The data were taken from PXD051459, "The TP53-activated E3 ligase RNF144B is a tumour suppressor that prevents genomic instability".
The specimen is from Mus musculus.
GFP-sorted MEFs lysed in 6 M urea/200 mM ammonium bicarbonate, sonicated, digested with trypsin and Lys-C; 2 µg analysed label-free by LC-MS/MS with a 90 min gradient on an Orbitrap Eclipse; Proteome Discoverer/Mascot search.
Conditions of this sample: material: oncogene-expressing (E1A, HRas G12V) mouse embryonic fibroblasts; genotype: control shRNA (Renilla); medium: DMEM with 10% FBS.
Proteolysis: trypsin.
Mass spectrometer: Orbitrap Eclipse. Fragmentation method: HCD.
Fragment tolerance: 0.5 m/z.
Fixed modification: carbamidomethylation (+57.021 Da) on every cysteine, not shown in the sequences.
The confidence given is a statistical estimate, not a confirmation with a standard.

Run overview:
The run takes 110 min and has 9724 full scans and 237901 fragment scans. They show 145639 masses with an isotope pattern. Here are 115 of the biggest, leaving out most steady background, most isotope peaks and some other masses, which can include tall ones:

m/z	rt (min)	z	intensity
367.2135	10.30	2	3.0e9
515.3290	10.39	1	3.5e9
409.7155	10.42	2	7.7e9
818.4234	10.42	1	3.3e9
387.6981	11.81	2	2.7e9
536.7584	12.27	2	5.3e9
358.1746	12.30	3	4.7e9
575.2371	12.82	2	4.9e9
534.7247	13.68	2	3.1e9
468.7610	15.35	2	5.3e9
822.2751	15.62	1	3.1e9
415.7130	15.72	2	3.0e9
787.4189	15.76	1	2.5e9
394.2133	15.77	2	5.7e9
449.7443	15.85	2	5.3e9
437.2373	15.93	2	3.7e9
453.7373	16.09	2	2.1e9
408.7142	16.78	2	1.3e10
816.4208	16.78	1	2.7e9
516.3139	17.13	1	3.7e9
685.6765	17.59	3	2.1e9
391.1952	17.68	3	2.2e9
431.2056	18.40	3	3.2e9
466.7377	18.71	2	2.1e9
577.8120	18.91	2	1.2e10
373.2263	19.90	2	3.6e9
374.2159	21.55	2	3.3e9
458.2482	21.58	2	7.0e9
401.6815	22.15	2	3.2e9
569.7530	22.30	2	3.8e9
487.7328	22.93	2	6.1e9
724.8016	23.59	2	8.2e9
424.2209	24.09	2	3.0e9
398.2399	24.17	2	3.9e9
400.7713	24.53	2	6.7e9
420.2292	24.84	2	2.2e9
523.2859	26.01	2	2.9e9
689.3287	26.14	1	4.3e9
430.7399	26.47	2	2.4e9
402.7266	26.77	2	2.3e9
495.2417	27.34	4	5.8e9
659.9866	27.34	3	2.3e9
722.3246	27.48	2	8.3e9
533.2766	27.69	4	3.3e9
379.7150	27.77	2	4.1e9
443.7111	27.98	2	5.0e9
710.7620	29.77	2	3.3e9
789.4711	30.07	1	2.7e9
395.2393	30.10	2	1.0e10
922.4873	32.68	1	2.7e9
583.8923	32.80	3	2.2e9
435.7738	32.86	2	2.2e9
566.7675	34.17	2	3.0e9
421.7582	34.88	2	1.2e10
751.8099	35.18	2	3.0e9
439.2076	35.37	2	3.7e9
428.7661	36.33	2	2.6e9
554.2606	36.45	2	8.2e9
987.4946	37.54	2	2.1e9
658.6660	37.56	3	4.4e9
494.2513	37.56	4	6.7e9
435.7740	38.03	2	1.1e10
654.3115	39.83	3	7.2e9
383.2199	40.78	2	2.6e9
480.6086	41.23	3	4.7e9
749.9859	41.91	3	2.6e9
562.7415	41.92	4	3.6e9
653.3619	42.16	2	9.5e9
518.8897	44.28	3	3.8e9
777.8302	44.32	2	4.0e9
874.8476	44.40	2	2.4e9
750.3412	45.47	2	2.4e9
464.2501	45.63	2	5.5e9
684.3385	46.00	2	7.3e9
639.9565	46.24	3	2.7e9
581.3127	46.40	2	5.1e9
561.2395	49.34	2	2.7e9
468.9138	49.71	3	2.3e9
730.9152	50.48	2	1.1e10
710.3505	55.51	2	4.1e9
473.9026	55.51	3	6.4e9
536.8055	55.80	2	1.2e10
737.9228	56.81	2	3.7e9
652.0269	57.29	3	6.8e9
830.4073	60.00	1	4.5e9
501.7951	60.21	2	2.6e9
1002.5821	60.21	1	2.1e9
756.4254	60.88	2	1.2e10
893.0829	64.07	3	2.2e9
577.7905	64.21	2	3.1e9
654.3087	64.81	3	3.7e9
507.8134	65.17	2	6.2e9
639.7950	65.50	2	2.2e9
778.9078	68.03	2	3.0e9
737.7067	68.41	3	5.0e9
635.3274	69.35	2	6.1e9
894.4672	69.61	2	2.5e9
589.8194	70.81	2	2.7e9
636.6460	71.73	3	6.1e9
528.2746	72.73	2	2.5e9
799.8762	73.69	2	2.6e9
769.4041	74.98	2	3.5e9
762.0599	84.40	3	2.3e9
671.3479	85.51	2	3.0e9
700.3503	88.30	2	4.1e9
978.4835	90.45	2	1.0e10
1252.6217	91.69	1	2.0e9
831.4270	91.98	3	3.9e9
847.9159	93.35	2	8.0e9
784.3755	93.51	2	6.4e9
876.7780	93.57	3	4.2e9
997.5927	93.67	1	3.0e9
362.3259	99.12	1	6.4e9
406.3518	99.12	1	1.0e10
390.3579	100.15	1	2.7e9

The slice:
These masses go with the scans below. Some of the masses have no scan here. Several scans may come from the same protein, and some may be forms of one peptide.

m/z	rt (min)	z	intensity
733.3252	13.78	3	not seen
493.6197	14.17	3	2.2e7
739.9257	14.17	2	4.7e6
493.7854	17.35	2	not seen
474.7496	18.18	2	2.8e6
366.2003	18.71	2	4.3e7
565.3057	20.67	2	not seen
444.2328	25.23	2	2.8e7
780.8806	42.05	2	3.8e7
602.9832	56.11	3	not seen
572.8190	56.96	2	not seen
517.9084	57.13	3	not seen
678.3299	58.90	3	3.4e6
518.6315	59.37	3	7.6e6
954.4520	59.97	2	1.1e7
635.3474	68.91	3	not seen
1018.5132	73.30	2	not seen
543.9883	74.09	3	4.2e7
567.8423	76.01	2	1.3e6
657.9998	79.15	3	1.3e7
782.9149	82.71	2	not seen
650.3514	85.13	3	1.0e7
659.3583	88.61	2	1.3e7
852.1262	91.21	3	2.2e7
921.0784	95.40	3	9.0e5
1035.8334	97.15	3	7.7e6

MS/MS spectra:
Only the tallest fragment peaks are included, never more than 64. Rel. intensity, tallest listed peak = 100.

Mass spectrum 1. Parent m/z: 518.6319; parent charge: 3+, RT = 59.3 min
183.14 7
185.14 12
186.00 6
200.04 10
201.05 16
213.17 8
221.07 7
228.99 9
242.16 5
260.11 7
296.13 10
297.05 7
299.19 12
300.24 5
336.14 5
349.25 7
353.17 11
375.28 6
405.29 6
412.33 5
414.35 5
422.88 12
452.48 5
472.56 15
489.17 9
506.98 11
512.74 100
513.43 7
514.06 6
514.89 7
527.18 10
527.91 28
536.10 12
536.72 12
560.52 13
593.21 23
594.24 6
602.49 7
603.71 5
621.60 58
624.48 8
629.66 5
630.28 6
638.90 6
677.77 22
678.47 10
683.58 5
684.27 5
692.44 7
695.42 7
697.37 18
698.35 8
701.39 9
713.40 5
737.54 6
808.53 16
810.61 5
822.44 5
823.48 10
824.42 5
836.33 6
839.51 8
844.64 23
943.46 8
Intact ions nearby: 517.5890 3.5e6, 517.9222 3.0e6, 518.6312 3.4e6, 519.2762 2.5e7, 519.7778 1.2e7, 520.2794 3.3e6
Fragment ions:
- 260.11: y2 +LK
- 560.52: y6
- 697.37: y7 +H
- 349.25: y7(2+)
- 844.64: y8 +F
- 422.88: y8(2+)
- 943.46: y9 +V
- 472.56: y9(2+)
- 536.72: y10(2+) +Q
- 593.21: y11(2+) +L
- 621.60: y12(2+) +G
- 677.77: y13(2+) +L
- 713.40: y14(2+) +A
- 200.04: b2 +QA
- 183.14: b2-NH3
- 296.13: b3-NH3
- 353.17: b4-NH3
- 692.44: b7-H2O
- 839.51: b8-H2O
- 489.17: y5 or b9-H2O(2+)
- 512.74: parent-H2O(3+)
- 698.35: y7 M+1
Likeliest peptide: QALGLQVFHAGTALK (prob. 0.99)
Source protein: Trifunctional purine biosynthetic protein adenosine-3 (Gart, Q64737)

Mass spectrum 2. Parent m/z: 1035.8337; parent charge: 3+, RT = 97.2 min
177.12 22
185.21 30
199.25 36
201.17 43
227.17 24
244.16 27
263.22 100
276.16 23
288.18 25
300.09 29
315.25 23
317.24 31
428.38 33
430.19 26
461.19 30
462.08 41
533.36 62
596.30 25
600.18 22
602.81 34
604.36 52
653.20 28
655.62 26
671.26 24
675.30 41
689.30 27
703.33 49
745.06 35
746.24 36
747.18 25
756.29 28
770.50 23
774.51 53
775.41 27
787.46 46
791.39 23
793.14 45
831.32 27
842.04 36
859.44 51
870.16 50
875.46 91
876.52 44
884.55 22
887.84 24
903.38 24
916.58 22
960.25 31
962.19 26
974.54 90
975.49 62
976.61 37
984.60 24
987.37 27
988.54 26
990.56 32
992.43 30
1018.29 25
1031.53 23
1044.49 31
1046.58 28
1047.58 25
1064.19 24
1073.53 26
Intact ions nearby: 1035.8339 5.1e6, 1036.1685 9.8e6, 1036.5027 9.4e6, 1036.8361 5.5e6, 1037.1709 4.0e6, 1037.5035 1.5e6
Fragment ions:
- 263.22: y2 +LM
- 1031.53: y20(2+)
- 185.21: b2 +LA
- 300.09: b3 +D
- 428.38: b4 +Q
- 689.30: b6 +CT
- 746.24: b7 +G
- 859.44: b8 +L
- 987.37: b9 +Q
- 1044.49: b10 +G
- 887.84: b16(2+)
- 671.26: b6-H2O
Likeliest peptide: LADQCTGLQGFLVFHSFGGGTGSGFTSLLM (prob. 0.90) or TVSNELEEEELATLSEEDIVTAVAAWEK (prob. 0.05)
Source protein: Tubulin alpha-1A chain (Tuba1a, P68369) (or a close relative)

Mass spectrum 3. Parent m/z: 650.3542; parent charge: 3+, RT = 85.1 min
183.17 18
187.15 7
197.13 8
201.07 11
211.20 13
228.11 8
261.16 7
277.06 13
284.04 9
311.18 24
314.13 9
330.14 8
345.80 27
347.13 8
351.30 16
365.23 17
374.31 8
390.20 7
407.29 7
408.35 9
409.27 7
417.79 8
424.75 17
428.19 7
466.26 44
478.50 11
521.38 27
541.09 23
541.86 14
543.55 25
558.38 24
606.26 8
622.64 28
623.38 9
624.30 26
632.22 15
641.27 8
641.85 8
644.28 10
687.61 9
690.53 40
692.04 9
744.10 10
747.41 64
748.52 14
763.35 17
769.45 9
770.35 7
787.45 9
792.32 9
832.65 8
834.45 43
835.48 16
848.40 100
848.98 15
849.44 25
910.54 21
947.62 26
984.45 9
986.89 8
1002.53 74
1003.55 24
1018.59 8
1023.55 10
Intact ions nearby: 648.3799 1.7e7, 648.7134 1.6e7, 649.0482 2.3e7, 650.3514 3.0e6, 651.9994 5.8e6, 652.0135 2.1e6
Fragment ions:
- 365.23: y3 +FAK
- 690.53: y6 +PDI
- 345.80: y6(2+)
- 747.41: y7 +G
- 374.31: y7(2+)
- 848.40: y8 +T
- 424.75: y8(2+)
- 947.62: y9 +V
- 1018.59: y10 +A
- 558.38: y11(2+) +P
- 211.20: b2 +PL
- 407.29: b4 +PV
- 521.38: b5 +N
- 261.16: b5(2+)
- 834.45: b8 +PTD
- 417.79: b8(2+)
- 466.26: b9(2+) +P
- 1002.53: b10 +A
- 390.20: b4-NH3
- 183.17: a2 or y3(2+)
- 748.52: y7 M+1
- 835.48: b8 M+1
- 1003.55: b10 M+1
Likeliest peptide: PLPVNPTDPAVTGPDIFAK (prob. 0.90)
Source protein: Tyrosine-protein phosphatase non-receptor type 23 (Ptpn23, Q6PB44)

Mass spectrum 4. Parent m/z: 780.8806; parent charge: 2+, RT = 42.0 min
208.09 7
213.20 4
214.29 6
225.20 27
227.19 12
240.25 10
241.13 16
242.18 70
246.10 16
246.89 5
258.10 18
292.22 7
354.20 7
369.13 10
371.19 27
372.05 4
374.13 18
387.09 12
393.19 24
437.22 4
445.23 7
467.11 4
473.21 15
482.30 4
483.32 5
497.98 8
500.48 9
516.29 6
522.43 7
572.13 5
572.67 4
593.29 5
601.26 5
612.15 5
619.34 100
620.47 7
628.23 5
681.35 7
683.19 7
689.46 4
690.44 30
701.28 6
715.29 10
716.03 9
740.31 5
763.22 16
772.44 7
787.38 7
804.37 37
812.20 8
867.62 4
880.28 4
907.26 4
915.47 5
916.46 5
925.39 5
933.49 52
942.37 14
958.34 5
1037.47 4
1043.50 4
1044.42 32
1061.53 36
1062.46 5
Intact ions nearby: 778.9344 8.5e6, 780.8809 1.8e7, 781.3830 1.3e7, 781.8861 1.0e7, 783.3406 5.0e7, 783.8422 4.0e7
Fragment ions:
- 246.10: y2 +VK
- 393.19: y3 +F
- 619.34: y5 +PE
- 690.44: y6 +A
- 804.37: y7 +N
- 933.49: y8 +E
- 1061.53: y9 +Q
- 242.18: b2 +LQ
- 371.19: b3 +E
- 628.23: b5 +EQ
- 942.37: b8 +ENA
- 601.26: y5-H2O
- 787.38: y7-NH3
- 915.47: y8-H2O
- 1043.50: y9-H2O
- 715.29: y12-H2O(2+)
- 225.20: b2-NH3
- 354.20: b3-NH3
- 482.30: b4-H2O
- 483.32: b4-NH3
- 740.31: b6-NH3
- 925.39: b8-NH3
- 214.29: a2
- 372.05: b3 M+1
- 620.47: y5 M+1
- 1062.46: y9 M+1
Likeliest peptide: LQEEQENAPEFVK (prob. 0.99)
Source protein: Protein FAM107B (Fam107b, Q3TGF2)

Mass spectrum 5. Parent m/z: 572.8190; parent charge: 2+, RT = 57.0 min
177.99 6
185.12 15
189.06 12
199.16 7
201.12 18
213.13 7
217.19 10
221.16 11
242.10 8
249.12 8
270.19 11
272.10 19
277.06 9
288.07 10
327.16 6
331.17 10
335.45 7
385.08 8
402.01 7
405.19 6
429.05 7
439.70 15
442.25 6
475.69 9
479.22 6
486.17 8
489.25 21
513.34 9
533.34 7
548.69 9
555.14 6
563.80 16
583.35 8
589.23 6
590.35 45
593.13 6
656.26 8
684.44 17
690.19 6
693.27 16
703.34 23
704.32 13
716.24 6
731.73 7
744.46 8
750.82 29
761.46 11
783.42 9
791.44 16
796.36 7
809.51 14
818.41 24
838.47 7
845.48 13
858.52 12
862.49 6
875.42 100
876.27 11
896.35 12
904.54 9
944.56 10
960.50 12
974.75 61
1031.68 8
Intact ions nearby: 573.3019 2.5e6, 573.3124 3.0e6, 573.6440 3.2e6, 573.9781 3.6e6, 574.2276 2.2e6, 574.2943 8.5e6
Fragment ions:
- 331.17: y3 +GVR
- 489.25: y5 +SA
- 590.35: y6 +T
- 703.34: y7 +L
- 818.41: y8 +D
- 875.42: y9 +G
- 974.75: y10 +V
- 270.19: b3 +GIV
- 327.16: b4 +G
- 442.25: b5 +D
- 555.14: b6 +L
- 656.26: b7 +T
- 796.36: b9-H2O
- 242.10: a3
- 563.80: parent-H2O(2+)
- 704.32: y7 M+1
- 876.27: y9 M+1
Likeliest peptide: GIVGDLTSAGVR (prob. 0.99)
Source protein: Trifunctional purine biosynthetic protein adenosine-3 (Gart, Q64737)

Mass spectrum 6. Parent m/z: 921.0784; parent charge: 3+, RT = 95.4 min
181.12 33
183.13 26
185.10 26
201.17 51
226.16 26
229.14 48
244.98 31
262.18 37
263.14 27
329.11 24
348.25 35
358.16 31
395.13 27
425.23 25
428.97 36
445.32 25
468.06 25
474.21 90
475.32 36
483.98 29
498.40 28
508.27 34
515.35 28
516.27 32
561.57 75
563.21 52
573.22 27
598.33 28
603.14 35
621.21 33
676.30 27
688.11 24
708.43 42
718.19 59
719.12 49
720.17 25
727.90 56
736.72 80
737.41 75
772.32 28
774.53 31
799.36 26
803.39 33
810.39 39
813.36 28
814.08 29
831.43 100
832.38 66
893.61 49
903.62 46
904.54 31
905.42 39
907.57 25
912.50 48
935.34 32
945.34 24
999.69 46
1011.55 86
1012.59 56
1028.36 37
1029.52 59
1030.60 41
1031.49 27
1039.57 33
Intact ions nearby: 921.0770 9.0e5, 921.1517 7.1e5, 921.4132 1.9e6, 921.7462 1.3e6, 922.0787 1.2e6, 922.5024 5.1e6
Fragment ions:
- 262.18: y2 +DK
- 474.21: y4 +PD
- 708.43: y6 +FS
- 1028.36: y8 +CC
- 736.72: y12(2+)
- 358.16: b3 +PLF
- 445.32: b4 +S
- 516.27: b5 +A
- 831.43: b8 +SDL
- 1029.52: b10 +PT
- 813.36: b8-H2O
- 1011.55: b10-H2O
- 183.13: a2
- 810.39: y13(2+) or b15(2+)
- 475.32: y4 M+1
- 832.38: b8 M+1
- 1012.59: b10-H2O M+1
- 1030.60: b10 M+1
Likeliest peptide: PLFSASDLPTLFPMTDCCFSPDDK (prob. 0.99)
Source protein: WD repeat-containing protein 70 (Wdr70, Q3TWF6)

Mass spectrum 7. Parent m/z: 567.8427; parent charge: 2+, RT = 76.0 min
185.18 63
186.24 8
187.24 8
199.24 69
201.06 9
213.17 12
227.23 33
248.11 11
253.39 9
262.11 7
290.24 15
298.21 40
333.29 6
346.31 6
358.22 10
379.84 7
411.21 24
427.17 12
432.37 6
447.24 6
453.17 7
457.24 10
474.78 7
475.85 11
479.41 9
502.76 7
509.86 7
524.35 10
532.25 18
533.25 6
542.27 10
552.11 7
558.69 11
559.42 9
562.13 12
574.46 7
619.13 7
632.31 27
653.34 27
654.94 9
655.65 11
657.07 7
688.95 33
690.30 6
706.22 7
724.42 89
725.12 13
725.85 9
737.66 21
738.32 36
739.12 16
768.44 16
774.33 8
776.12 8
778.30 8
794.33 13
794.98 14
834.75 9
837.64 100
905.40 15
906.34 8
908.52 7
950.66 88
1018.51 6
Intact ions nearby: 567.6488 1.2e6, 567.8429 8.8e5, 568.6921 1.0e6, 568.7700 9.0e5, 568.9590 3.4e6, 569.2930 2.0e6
Fragment ions:
- 248.11: y2 +TK
- 524.35: y4 +IY
- 653.34: y5 +E
- 724.42: y6 +A
- 837.64: y7 +L
- 950.66: y8 +L
- 475.85: y8(2+)
- 532.25: y9(2+) +L
- 185.18: b2 +AL
- 298.21: b3 +L
- 411.21: y3 or b4
- 558.69: parent-H2O(2+)
Likeliest peptide: ALLLAEIYTK (prob. 0.99)
Source protein: 4-trimethylaminobutyraldehyde dehydrogenase (Aldh9a1, Q9JLJ2)

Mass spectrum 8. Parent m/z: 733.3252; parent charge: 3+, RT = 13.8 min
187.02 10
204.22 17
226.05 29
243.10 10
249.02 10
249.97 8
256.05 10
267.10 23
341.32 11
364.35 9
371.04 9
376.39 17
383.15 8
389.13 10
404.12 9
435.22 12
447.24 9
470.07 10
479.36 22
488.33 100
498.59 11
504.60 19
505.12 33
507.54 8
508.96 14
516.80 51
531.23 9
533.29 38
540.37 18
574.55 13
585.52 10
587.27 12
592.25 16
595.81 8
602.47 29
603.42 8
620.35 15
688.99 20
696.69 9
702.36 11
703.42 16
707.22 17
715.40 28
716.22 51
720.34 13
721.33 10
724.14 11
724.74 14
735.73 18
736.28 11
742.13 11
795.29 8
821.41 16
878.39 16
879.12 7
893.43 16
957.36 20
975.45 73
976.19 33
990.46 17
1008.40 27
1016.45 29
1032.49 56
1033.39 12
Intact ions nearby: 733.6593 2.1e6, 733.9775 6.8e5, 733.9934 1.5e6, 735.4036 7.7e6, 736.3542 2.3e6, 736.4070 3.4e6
Fragment ions:
- 204.22: y2 +GK
- 505.12: y5 +ETA
- 592.25: y6 +S
- 720.34: y7 +Q
- 821.41: y8 +T
- 878.39: y9 +G
- 975.45: y10 +P
- 488.33: y10(2+)
- 1032.49: y11 +G
- 516.80: y11(2+)
- 595.81: y13(2+) +AS
- 267.10: b2 +EH
- 435.22: b4 +PA
- 620.35: b7 +GGA
- 707.22: b8 +S
- 893.43: b10 +GE
- 447.24: b10(2+)
- 1008.40: b11 +D
- 540.37: b12(2+) +A
- 702.36: y7-H2O
- 736.28: a9
- 531.23: b6-H2O or b12-H2O(2+)
- 1033.39: y11 M+1
Likeliest peptide: EHPAGGASGEDASGPGTQSETAGK (prob. 0.99)
Source protein: Nuclear mitotic apparatus protein 1 (Numa1, E9Q7G0)

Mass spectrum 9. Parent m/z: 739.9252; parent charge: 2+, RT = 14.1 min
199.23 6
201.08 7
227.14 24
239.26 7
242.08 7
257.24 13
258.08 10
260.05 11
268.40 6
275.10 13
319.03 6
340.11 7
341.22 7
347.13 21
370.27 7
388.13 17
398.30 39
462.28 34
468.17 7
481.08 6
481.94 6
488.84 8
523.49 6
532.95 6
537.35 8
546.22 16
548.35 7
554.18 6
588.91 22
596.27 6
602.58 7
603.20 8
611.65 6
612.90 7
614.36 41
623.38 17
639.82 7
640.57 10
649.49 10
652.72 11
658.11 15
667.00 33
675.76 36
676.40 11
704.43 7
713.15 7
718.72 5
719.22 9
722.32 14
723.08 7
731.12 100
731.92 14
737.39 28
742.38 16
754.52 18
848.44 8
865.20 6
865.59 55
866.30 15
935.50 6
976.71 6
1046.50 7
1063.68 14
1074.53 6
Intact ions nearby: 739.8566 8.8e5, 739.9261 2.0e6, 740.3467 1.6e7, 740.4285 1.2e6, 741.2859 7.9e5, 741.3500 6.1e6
Fragment ions:
- 275.10: y2 +QK
- 388.13: y3 +L
- 614.36: y5 +PE
- 742.38: y6 +K
- 398.30: b4
- 623.38: b6 +PQ
- 737.39: b7 +N
- 865.59: b8 +K
- 667.00: b12(2+)
- 257.24: y2-H2O
- 596.27: y5-H2O
- 848.44: b8-NH3
- 1074.53: b10-NH3
- 1063.68: y9-H2O or a10
- 731.12: parent-H2O(2+)
Likeliest peptide: RGLAPQNKPELQK (prob. 0.99)
Source protein: Protein FAM107B (Fam107b, Q3TGF2)

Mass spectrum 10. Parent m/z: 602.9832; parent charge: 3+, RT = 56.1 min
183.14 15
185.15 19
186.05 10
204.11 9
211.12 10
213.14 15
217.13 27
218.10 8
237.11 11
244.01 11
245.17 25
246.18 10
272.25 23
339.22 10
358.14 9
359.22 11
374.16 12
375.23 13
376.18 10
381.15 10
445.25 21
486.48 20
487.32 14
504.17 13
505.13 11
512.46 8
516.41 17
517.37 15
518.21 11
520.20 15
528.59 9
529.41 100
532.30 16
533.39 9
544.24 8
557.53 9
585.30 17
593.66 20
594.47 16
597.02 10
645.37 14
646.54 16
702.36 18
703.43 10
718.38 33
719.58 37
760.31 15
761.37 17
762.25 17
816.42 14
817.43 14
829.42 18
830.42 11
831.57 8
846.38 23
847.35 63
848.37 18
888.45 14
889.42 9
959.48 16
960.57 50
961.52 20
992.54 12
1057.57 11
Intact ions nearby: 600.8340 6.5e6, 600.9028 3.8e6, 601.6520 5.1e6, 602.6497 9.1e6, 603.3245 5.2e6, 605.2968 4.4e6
Fragment ions:
- 847.35: y8
- 646.54: y12(2+)
- 760.31: y14(2+) +LD
- 516.41: b4
- 846.38: b7 +MKA
- 960.57: b8 +N
- 1057.57: b9 +P
- 529.41: b9(2+)
- 829.42: b7-NH3 or y8-H2O
- 848.37: y8 M+1
Likeliest peptide: RMLDMKANPIQGFSAK (prob. 0.98)
Source protein: Cytochrome c oxidase subunit 4 isoform 1, mitochondrial (Cox4i1, P19783)

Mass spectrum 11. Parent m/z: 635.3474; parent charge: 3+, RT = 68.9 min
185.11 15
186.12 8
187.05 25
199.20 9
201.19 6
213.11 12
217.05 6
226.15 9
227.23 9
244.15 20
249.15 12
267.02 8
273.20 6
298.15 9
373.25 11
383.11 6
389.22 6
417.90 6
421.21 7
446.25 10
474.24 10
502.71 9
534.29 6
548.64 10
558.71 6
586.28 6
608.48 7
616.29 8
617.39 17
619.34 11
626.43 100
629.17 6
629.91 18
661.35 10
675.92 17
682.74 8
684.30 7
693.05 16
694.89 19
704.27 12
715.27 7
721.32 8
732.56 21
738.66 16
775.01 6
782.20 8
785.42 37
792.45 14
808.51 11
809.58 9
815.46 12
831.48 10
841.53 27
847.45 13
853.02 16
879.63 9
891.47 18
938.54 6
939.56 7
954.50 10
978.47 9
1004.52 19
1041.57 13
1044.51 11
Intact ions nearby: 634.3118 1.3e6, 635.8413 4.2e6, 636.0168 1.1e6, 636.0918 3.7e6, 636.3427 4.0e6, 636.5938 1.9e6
Fragment ions:
- 373.25: y3 +TPR
- 474.24: y4 +T
- 273.20: y5(2+) +A
- 782.20: y16(2+)
- 185.11: b2 +SP
- 626.43: b6
- 715.27: b15(2+)
- 608.48: b6-H2O
- 629.17: parent-H2O(3+)
Likeliest peptide: SPRIATTTTGTATVATTPR with an M+1 precursor (prob. 0.30)
Source protein: Nuclear mitotic apparatus protein 1 (Numa1, E9Q7G0), if the peptide is right

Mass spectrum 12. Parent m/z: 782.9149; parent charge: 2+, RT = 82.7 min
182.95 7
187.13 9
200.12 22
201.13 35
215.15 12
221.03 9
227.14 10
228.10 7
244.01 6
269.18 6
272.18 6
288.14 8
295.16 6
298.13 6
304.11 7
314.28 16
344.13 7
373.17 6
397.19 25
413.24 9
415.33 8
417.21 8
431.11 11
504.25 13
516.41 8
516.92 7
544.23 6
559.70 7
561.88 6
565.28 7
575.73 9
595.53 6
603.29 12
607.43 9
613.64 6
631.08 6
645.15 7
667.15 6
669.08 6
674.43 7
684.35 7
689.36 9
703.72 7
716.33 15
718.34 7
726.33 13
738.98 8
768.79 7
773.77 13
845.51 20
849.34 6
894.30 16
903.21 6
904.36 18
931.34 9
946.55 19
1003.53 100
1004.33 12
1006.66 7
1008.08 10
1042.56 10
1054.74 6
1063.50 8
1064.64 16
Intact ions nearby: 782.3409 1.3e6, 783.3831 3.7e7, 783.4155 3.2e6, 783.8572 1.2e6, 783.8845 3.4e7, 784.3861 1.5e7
Fragment ions:
- 304.11: y2 +ER
- 417.21: y3 +L
- 516.41: y4 +V
- 716.33: y6 +AE
- 845.51: y7 +E
- 946.55: y8 +T
- 1003.53: y9 +G
- 201.13: b2 +SI
- 314.28: b3 +L
- 415.33: b4 +T
- 849.34: b8
- 397.19: b4-H2O
- 773.77: parent-H2O(2+)
- 1004.33: y9 M+1
Likeliest peptide: SILTFGTEAEVLER (prob. 0.99)
Source protein: 4-trimethylaminobutyraldehyde dehydrogenase (Aldh9a1, Q9JLJ2)

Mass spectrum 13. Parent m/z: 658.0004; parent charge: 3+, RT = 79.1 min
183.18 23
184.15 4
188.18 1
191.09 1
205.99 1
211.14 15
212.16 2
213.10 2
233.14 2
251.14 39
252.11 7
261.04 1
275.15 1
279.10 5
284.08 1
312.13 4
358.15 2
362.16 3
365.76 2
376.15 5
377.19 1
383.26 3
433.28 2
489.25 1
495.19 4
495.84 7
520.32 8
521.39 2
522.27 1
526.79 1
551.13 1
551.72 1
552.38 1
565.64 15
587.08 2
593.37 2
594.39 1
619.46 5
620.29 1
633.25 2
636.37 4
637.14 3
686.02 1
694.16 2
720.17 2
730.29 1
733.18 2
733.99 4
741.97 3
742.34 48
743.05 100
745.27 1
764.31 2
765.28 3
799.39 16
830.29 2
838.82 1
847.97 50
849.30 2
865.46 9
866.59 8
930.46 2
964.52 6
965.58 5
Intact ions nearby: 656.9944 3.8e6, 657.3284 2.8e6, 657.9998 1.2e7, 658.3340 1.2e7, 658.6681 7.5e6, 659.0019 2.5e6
Fragment ions:
- 362.16: y3 +SQK
- 520.32: y5 +SA
- 764.31: y7 +ML
- 865.46: y8 +T
- 964.52: y9 +V
- 636.37: y12(2+) +VAH
- 742.34: y14(2+) +PD
- 799.39: y15(2+) +L
- 565.64: y16(3+) +P
- 279.10: b2 +DY
- 376.15: b3 +P
- 251.14: a2
- 377.19: b3 M+1
- 521.39: y5 M+1
- 965.58: y9 M+1
Likeliest peptide: DYPLPDVAHVTMLSASQK (prob. 0.99)
Source protein: Cytochrome c oxidase subunit 4 isoform 1, mitochondrial (Cox4i1, P19783)

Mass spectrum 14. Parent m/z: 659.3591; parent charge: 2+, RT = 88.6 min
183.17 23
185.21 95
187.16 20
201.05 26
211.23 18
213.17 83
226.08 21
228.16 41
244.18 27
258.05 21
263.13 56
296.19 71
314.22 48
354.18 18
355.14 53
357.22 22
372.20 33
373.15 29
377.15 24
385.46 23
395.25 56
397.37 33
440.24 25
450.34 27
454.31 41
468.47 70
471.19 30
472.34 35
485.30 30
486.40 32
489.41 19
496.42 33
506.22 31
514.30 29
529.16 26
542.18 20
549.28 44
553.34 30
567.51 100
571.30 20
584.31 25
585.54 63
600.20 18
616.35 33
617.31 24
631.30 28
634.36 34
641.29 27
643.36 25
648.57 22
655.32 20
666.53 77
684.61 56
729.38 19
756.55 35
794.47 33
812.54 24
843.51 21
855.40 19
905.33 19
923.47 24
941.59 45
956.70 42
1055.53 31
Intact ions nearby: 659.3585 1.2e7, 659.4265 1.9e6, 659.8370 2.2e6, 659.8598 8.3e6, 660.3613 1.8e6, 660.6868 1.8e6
Fragment ions:
- 263.13: y2 +LM
- 377.15: y3 +N
- 506.22: y4 +E
- 634.36: y5 +Q
- 213.17: b2 +VL
- 314.22: b3 +T
- 514.30: b5 +VT
- 585.54: b6 +A
- 684.61: b7 +V
- 812.54: b8 +Q
- 941.59: b9 +E
- 1055.53: b10 +N
- 296.19: b3-H2O
- 395.25: b4-H2O
- 496.42: b5-H2O
- 185.21: a2
- 486.40: a5
Likeliest peptide: VLTVTAVQENLM (prob. 0.99)
Source protein: Trifunctional purine biosynthetic protein adenosine-3 (Gart, Q64737)

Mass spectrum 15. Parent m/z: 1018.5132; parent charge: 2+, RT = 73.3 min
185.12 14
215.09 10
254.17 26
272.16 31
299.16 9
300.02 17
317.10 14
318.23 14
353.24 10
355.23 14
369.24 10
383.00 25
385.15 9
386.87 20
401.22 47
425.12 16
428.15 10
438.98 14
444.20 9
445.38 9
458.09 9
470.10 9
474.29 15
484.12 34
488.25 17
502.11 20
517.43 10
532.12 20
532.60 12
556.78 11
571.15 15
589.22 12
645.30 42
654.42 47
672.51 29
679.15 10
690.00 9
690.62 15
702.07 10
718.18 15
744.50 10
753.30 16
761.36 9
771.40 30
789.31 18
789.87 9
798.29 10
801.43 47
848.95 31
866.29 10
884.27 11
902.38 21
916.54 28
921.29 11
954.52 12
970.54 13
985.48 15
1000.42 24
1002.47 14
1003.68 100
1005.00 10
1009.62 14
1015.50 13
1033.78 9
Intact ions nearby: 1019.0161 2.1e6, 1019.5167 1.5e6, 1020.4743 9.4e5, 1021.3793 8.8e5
Fragment ions:
- 317.10: y3 +AVK
- 532.12: y5 +SQ
- 645.30: y6 +L
- 744.50: y7 +V
- 801.43: y8 +G
- 916.54: y9 +D
- 1003.68: y10 +S
- 185.12: b2 +PS
- 272.16: b3 +S
- 401.22: b4 +E
- 502.11: b5 +T
- 589.22: b6 +S
- 789.31: b8 +TV
- 902.38: b9 +L
- 299.16: y3-H2O
- 985.48: y10-H2O
- 254.17: b3-H2O
- 383.00: b4-H2O
- 484.12: b5-H2O
- 571.15: b6-H2O
- 771.40: b8-H2O
- 884.27: b9-H2O
- 1015.50: b10-H2O
- 761.36: a8
- 1009.62: parent-H2O(2+)
Likeliest peptide: PSSETSTVLMSDGVLSQAVK (prob. 0.99)
Source protein: G-patch domain and KOW motifs-containing protein (Gpkow, Q56A08)

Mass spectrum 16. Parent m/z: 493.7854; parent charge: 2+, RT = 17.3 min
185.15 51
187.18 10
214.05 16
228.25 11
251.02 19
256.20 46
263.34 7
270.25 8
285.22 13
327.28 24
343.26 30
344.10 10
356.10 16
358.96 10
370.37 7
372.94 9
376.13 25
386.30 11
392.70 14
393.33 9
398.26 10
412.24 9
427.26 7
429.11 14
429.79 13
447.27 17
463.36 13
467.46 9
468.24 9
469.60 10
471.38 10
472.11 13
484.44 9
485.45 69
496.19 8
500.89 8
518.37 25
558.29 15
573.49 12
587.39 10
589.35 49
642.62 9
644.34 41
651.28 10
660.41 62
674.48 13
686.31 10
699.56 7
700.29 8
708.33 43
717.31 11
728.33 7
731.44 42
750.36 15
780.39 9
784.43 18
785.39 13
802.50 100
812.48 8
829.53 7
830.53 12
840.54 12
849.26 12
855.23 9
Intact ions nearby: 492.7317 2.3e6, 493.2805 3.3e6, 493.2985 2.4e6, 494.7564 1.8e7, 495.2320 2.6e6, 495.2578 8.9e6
Fragment ions:
- 376.13: y3 +TQK
- 447.27: y4 +A
- 518.37: y5 +A
- 589.35: y6 +A
- 660.41: y7 +A
- 731.44: y8 +A
- 802.50: y9 +A
- 185.15: b2 +AL
- 256.20: b3 +A
- 327.28: b4 +A
- 398.26: b5 +A
- 840.54: b10
- 784.43: y9-H2O
- 228.25: a3
- 370.37: a5
- 812.48: a10
Likeliest peptide: ALAAAAAATQK (prob. 0.99)
Source protein: Host cell factor 1 (Hcfc1, Q61191)

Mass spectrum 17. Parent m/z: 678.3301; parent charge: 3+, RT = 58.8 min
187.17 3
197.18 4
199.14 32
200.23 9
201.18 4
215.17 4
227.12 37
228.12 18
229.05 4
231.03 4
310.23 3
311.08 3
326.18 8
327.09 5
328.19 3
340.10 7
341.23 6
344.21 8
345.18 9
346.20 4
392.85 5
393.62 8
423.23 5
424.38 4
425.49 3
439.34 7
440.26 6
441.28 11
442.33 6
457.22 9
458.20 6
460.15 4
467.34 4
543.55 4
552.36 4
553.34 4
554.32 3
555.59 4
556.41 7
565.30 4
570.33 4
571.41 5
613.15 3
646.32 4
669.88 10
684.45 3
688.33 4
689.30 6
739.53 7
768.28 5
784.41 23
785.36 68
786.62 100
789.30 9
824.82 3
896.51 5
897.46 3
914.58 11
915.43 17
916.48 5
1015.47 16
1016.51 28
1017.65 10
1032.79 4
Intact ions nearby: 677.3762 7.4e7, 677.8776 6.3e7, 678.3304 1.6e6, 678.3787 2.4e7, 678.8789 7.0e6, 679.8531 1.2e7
Fragment ions:
- 646.32: y11(2+)
- 739.53: y13(2+) +SV
- 789.30: y14(2+) +V
- 457.22: b5
- 556.41: b6 +V
Likeliest peptide: ISNAAVSVN(deam)DHSALAQFCK (prob. 0.25)
Source protein: Trifunctional purine biosynthetic protein adenosine-3 (Gart, Q64737), if the peptide is right

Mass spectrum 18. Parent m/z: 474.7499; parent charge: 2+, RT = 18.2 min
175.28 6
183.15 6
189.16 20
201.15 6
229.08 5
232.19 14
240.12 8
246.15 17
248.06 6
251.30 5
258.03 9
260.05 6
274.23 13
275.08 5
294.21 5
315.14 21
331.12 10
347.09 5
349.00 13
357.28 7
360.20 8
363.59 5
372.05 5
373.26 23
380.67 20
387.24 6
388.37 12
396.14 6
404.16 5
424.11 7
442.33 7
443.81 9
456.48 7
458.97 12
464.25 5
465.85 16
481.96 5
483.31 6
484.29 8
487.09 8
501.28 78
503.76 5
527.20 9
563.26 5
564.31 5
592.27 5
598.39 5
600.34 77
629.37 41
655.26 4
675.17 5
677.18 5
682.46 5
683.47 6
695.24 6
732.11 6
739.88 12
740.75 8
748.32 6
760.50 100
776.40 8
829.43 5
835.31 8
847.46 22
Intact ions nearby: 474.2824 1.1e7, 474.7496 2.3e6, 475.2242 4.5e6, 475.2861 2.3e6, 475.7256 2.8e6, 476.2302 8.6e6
Fragment ions:
- 274.23: y2 +VR
- 373.26: y3 +V
- 501.28: y4 +Q
- 600.34: y5 +V
- 760.50: y6 +C
- 380.67: y6(2+)
- 847.46: y7 +S
- 189.16: b2 +TS
- 349.00: b3 +C
- 483.31: y4-H2O
- 484.29: y4-NH3
- 829.43: y7-H2O
- 331.12: b3-H2O
- 465.85: parent-H2O(2+)
Likeliest peptide: TSCVQVVR (prob. 0.99)
Source protein: Pre-mRNA-processing factor 19 (Prpf19, Q99KP6)

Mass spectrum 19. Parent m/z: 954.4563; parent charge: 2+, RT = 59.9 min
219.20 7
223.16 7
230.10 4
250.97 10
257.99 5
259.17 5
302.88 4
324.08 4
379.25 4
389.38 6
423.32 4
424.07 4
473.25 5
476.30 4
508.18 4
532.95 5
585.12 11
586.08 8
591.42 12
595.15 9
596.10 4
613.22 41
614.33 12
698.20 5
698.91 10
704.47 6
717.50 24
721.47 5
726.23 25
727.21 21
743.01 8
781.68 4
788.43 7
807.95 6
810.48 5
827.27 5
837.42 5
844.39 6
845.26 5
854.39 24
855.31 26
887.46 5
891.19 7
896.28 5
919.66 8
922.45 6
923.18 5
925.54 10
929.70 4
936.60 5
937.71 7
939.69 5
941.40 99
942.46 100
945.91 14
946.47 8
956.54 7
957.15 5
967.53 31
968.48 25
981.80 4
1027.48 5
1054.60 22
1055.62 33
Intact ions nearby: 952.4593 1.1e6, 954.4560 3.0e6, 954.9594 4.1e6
Fragment ions:
- 844.39: y8
- 941.40: y9 +P
- 1054.60: y10 +L
- 219.20: b2 +SM
- 476.30: b5 +AGE
- 613.22: b6 +H
- 726.23: b7 +I
- 854.39: b8 +Q
- 967.53: b9 +L
- 595.15: b6-H2O
- 837.42: b8-NH3
- 585.12: a6
- 596.10: b6-H2O M+1
- 614.33: b6 M+1
Likeliest peptide: SMAGEHIQLPGGSFGYTR (prob. 0.90)
Source protein: 4-trimethylaminobutyraldehyde dehydrogenase (Aldh9a1, Q9JLJ2)

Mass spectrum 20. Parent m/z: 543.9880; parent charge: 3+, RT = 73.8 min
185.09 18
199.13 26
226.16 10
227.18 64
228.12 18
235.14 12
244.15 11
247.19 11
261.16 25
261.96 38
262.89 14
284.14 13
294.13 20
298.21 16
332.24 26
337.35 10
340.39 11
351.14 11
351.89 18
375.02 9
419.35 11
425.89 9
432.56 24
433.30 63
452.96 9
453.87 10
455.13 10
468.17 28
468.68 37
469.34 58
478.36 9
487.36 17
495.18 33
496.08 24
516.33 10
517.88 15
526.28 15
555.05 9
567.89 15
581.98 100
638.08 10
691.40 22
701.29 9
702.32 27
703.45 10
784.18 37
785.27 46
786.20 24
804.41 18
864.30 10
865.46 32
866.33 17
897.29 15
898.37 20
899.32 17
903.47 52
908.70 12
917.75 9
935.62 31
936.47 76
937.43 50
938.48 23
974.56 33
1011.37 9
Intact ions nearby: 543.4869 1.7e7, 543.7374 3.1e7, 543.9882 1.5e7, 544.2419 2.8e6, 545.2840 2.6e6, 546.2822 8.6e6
Fragment ions:
- 419.35: y7(2+)
- 702.32: y12(2+)
- 468.68: y12(3+)
- 227.18: b2 +LL
- 517.88: b9(2+)
- 691.40: y6-H2O
- 199.13: a2
- 468.17: y4 or b4
- 581.98: y10(2+) or b10(2+)
Likeliest peptide: LLQLHSTQLQLHAK (prob. 0.90)
Source protein: Golgi-associated PDZ and coiled-coil motif-containing protein (Gopc, Q8BH60)

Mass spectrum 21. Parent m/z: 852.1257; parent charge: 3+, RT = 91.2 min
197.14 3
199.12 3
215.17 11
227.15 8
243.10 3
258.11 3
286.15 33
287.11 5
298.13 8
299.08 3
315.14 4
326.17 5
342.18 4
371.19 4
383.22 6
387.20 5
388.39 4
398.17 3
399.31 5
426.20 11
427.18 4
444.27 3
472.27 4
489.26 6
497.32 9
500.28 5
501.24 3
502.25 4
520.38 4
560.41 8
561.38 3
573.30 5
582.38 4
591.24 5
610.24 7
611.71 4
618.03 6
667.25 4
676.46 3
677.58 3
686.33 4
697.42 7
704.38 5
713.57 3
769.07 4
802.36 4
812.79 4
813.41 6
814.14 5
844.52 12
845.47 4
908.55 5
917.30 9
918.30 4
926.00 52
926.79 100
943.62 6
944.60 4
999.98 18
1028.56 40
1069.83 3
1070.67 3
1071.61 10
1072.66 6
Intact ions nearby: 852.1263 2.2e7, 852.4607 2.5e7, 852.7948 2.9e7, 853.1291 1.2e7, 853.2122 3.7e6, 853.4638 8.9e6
Compared with scan 1, the neutral mass is about 1000.48 Da heavier. Recurring here: scan 1's y6, y7, y8 and y9.
Fragment ions:
- 489.26: y5
- 560.41: y6 +A
- 697.42: y7 +H
- 844.52: y8 +F
- 943.62: y9 +V
- 1071.61: y10 +Q
- 926.00: y18(2+)
- 999.98: y19(2+) +F
- 286.15: b3 +GVE
- 399.31: b4 +I
- 500.28: b5 +T
- 704.38: b7 +GF
- 917.30: y18-H2O(2+)
- 561.38: y6 M+1
- 845.47: y8 M+1
- 944.60: y9 M+1
- 1072.66: y10 M+1
Likeliest peptide: GVEITGFPEAQALGLQVFHAGTALK (prob. 0.99)
Source protein: Trifunctional purine biosynthetic protein adenosine-3 (Gart, Q64737)

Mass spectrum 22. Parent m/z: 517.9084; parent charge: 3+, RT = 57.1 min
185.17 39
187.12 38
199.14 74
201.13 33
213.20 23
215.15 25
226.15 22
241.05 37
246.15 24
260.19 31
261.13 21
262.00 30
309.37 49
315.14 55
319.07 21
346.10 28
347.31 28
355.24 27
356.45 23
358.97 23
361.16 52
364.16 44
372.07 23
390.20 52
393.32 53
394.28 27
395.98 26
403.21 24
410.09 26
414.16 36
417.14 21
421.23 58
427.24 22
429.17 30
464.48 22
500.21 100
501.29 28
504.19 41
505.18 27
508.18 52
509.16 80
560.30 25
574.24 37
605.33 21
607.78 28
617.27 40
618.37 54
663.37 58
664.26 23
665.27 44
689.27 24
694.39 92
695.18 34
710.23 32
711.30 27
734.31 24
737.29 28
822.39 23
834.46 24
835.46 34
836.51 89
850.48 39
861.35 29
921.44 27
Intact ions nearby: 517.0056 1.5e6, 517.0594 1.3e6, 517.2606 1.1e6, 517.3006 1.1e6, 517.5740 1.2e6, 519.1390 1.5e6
Fragment ions:
- 262.00: y2 +SR
- 393.32: y3 +M
- 508.18: y4 +D
- 694.39: y6 +SV
- 421.23: y7(2+) +F
- 414.16: b3 +EHF
- 710.23: b6 +PQA
- 429.17: b7(2+) +F
- 689.27: b12(2+)
Likeliest peptide: EHFPQAFSVDMSR with an M+1 precursor (prob. 0.99)
Source protein: Tyrosine-protein phosphatase non-receptor type 23 (Ptpn23, Q6PB44)

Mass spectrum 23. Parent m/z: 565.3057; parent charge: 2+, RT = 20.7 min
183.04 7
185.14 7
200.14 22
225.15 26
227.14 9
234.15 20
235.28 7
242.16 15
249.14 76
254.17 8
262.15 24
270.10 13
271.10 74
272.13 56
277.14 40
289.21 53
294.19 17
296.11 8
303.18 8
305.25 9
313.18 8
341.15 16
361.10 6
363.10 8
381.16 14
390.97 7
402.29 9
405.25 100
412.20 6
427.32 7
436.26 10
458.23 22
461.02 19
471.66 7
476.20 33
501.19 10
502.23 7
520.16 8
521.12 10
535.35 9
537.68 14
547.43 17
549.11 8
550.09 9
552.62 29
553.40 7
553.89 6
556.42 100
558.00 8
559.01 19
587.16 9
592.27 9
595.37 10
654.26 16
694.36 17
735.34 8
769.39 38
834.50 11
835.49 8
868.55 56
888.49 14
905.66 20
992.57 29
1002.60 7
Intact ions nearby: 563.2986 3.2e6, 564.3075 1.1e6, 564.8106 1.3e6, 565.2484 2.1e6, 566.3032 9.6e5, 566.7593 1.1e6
Fragment ions:
- 234.15: y2 +SK
- 305.25: y3 +A
- 436.26: y4 +M
- 535.35: y5 +V
- 735.34: y7 +TV
- 834.50: y8 +V
- 905.66: y9 +A
- 992.57: y10 +S
- 225.15: b2 +HS
- 296.11: b3 +A
- 595.37: b6 +VTV
- 694.36: b7 +V
- 888.49: y9-NH3
- 556.42: parent-H2O(2+)
Likeliest peptide: HSAVTVVMASK (prob. 0.99)
Source protein: Trifunctional purine biosynthetic protein adenosine-3 (Gart, Q64737)

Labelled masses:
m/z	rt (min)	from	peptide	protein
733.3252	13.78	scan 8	EHPAGGASGEDASGPGTQSETAGK	Numa1
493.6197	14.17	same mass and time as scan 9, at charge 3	RGLAPQNKPELQK	Fam107b
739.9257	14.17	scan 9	RGLAPQNKPELQK	Fam107b
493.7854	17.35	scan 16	ALAAAAAATQK	Hcfc1
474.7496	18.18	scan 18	TSCVQVVR	Prpf19
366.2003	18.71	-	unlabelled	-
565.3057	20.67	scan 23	HSAVTVVMASK	Gart
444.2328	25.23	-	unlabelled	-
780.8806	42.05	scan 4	LQEEQENAPEFVK	Fam107b
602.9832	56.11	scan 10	RMLDMKANPIQGFSAK	Cox4i1
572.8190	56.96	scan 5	GIVGDLTSAGVR	Gart
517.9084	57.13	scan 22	EHFPQAFSVDMSR with an M+1 precursor	Ptpn23
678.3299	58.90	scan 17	ISNAAVSVN(deam)DHSALAQFCK (only a guess)	Gart, if the peptide is right
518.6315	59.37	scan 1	QALGLQVFHAGTALK	Gart
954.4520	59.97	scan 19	SMAGEHIQLPGGSFGYTR	Aldh9a1
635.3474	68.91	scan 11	SPRIATTTTGTATVATTPR with an M+1 precursor (only a guess)	Numa1, if the peptide is right
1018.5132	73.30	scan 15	PSSETSTVLMSDGVLSQAVK	Gpkow
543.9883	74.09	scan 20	LLQLHSTQLQLHAK	Gopc
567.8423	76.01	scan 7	ALLLAEIYTK	Aldh9a1
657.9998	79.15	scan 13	DYPLPDVAHVTMLSASQK	Cox4i1
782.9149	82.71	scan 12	SILTFGTEAEVLER	Aldh9a1
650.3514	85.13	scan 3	PLPVNPTDPAVTGPDIFAK	Ptpn23
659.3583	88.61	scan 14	VLTVTAVQENLM	Gart
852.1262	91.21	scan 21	GVEITGFPEAQALGLQVFHAGTALK	Gart
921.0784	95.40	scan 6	PLFSASDLPTLFPMTDCCFSPDDK	Wdr70
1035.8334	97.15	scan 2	LADQCTGLQGFLVFHSFGGGTGSGFTSLLM	Tuba1a (or a close relative)

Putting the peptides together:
- Scans 1, 5, 14, 21 and 23: 5 peptides of Trifunctional purine biosynthetic protein adenosine-3 (Gart, Q64737). These scans cover residues 81-92, 332-342, 351-375 and 386-397 of its 1010 residues. Scan 17 may belong here too.
- Scans 3 and 22: 2 peptides of Tyrosine-protein phosphatase non-receptor type 23 (Ptpn23, Q6PB44). These scans cover residues 159-171 and 341-359 of its 1692 residues.
- Scans 4 and 9: 2 peptides of Protein FAM107B (Fam107b, Q3TGF2). These scans cover residues 43-55 and 101-113 of its 131 residues.
- Scans 7, 12 and 19: 3 peptides of 4-trimethylaminobutyraldehyde dehydrogenase (Aldh9a1, Q9JLJ2). These scans cover residues 126-143, 189-198 and 398-411 of its 494 residues.
- Scans 10 and 13: 2 peptides of Cytochrome c oxidase subunit 4 isoform 1, mitochondrial (Cox4i1, P19783). These scans cover residues 43-60 and 144-159 of its 169 residues.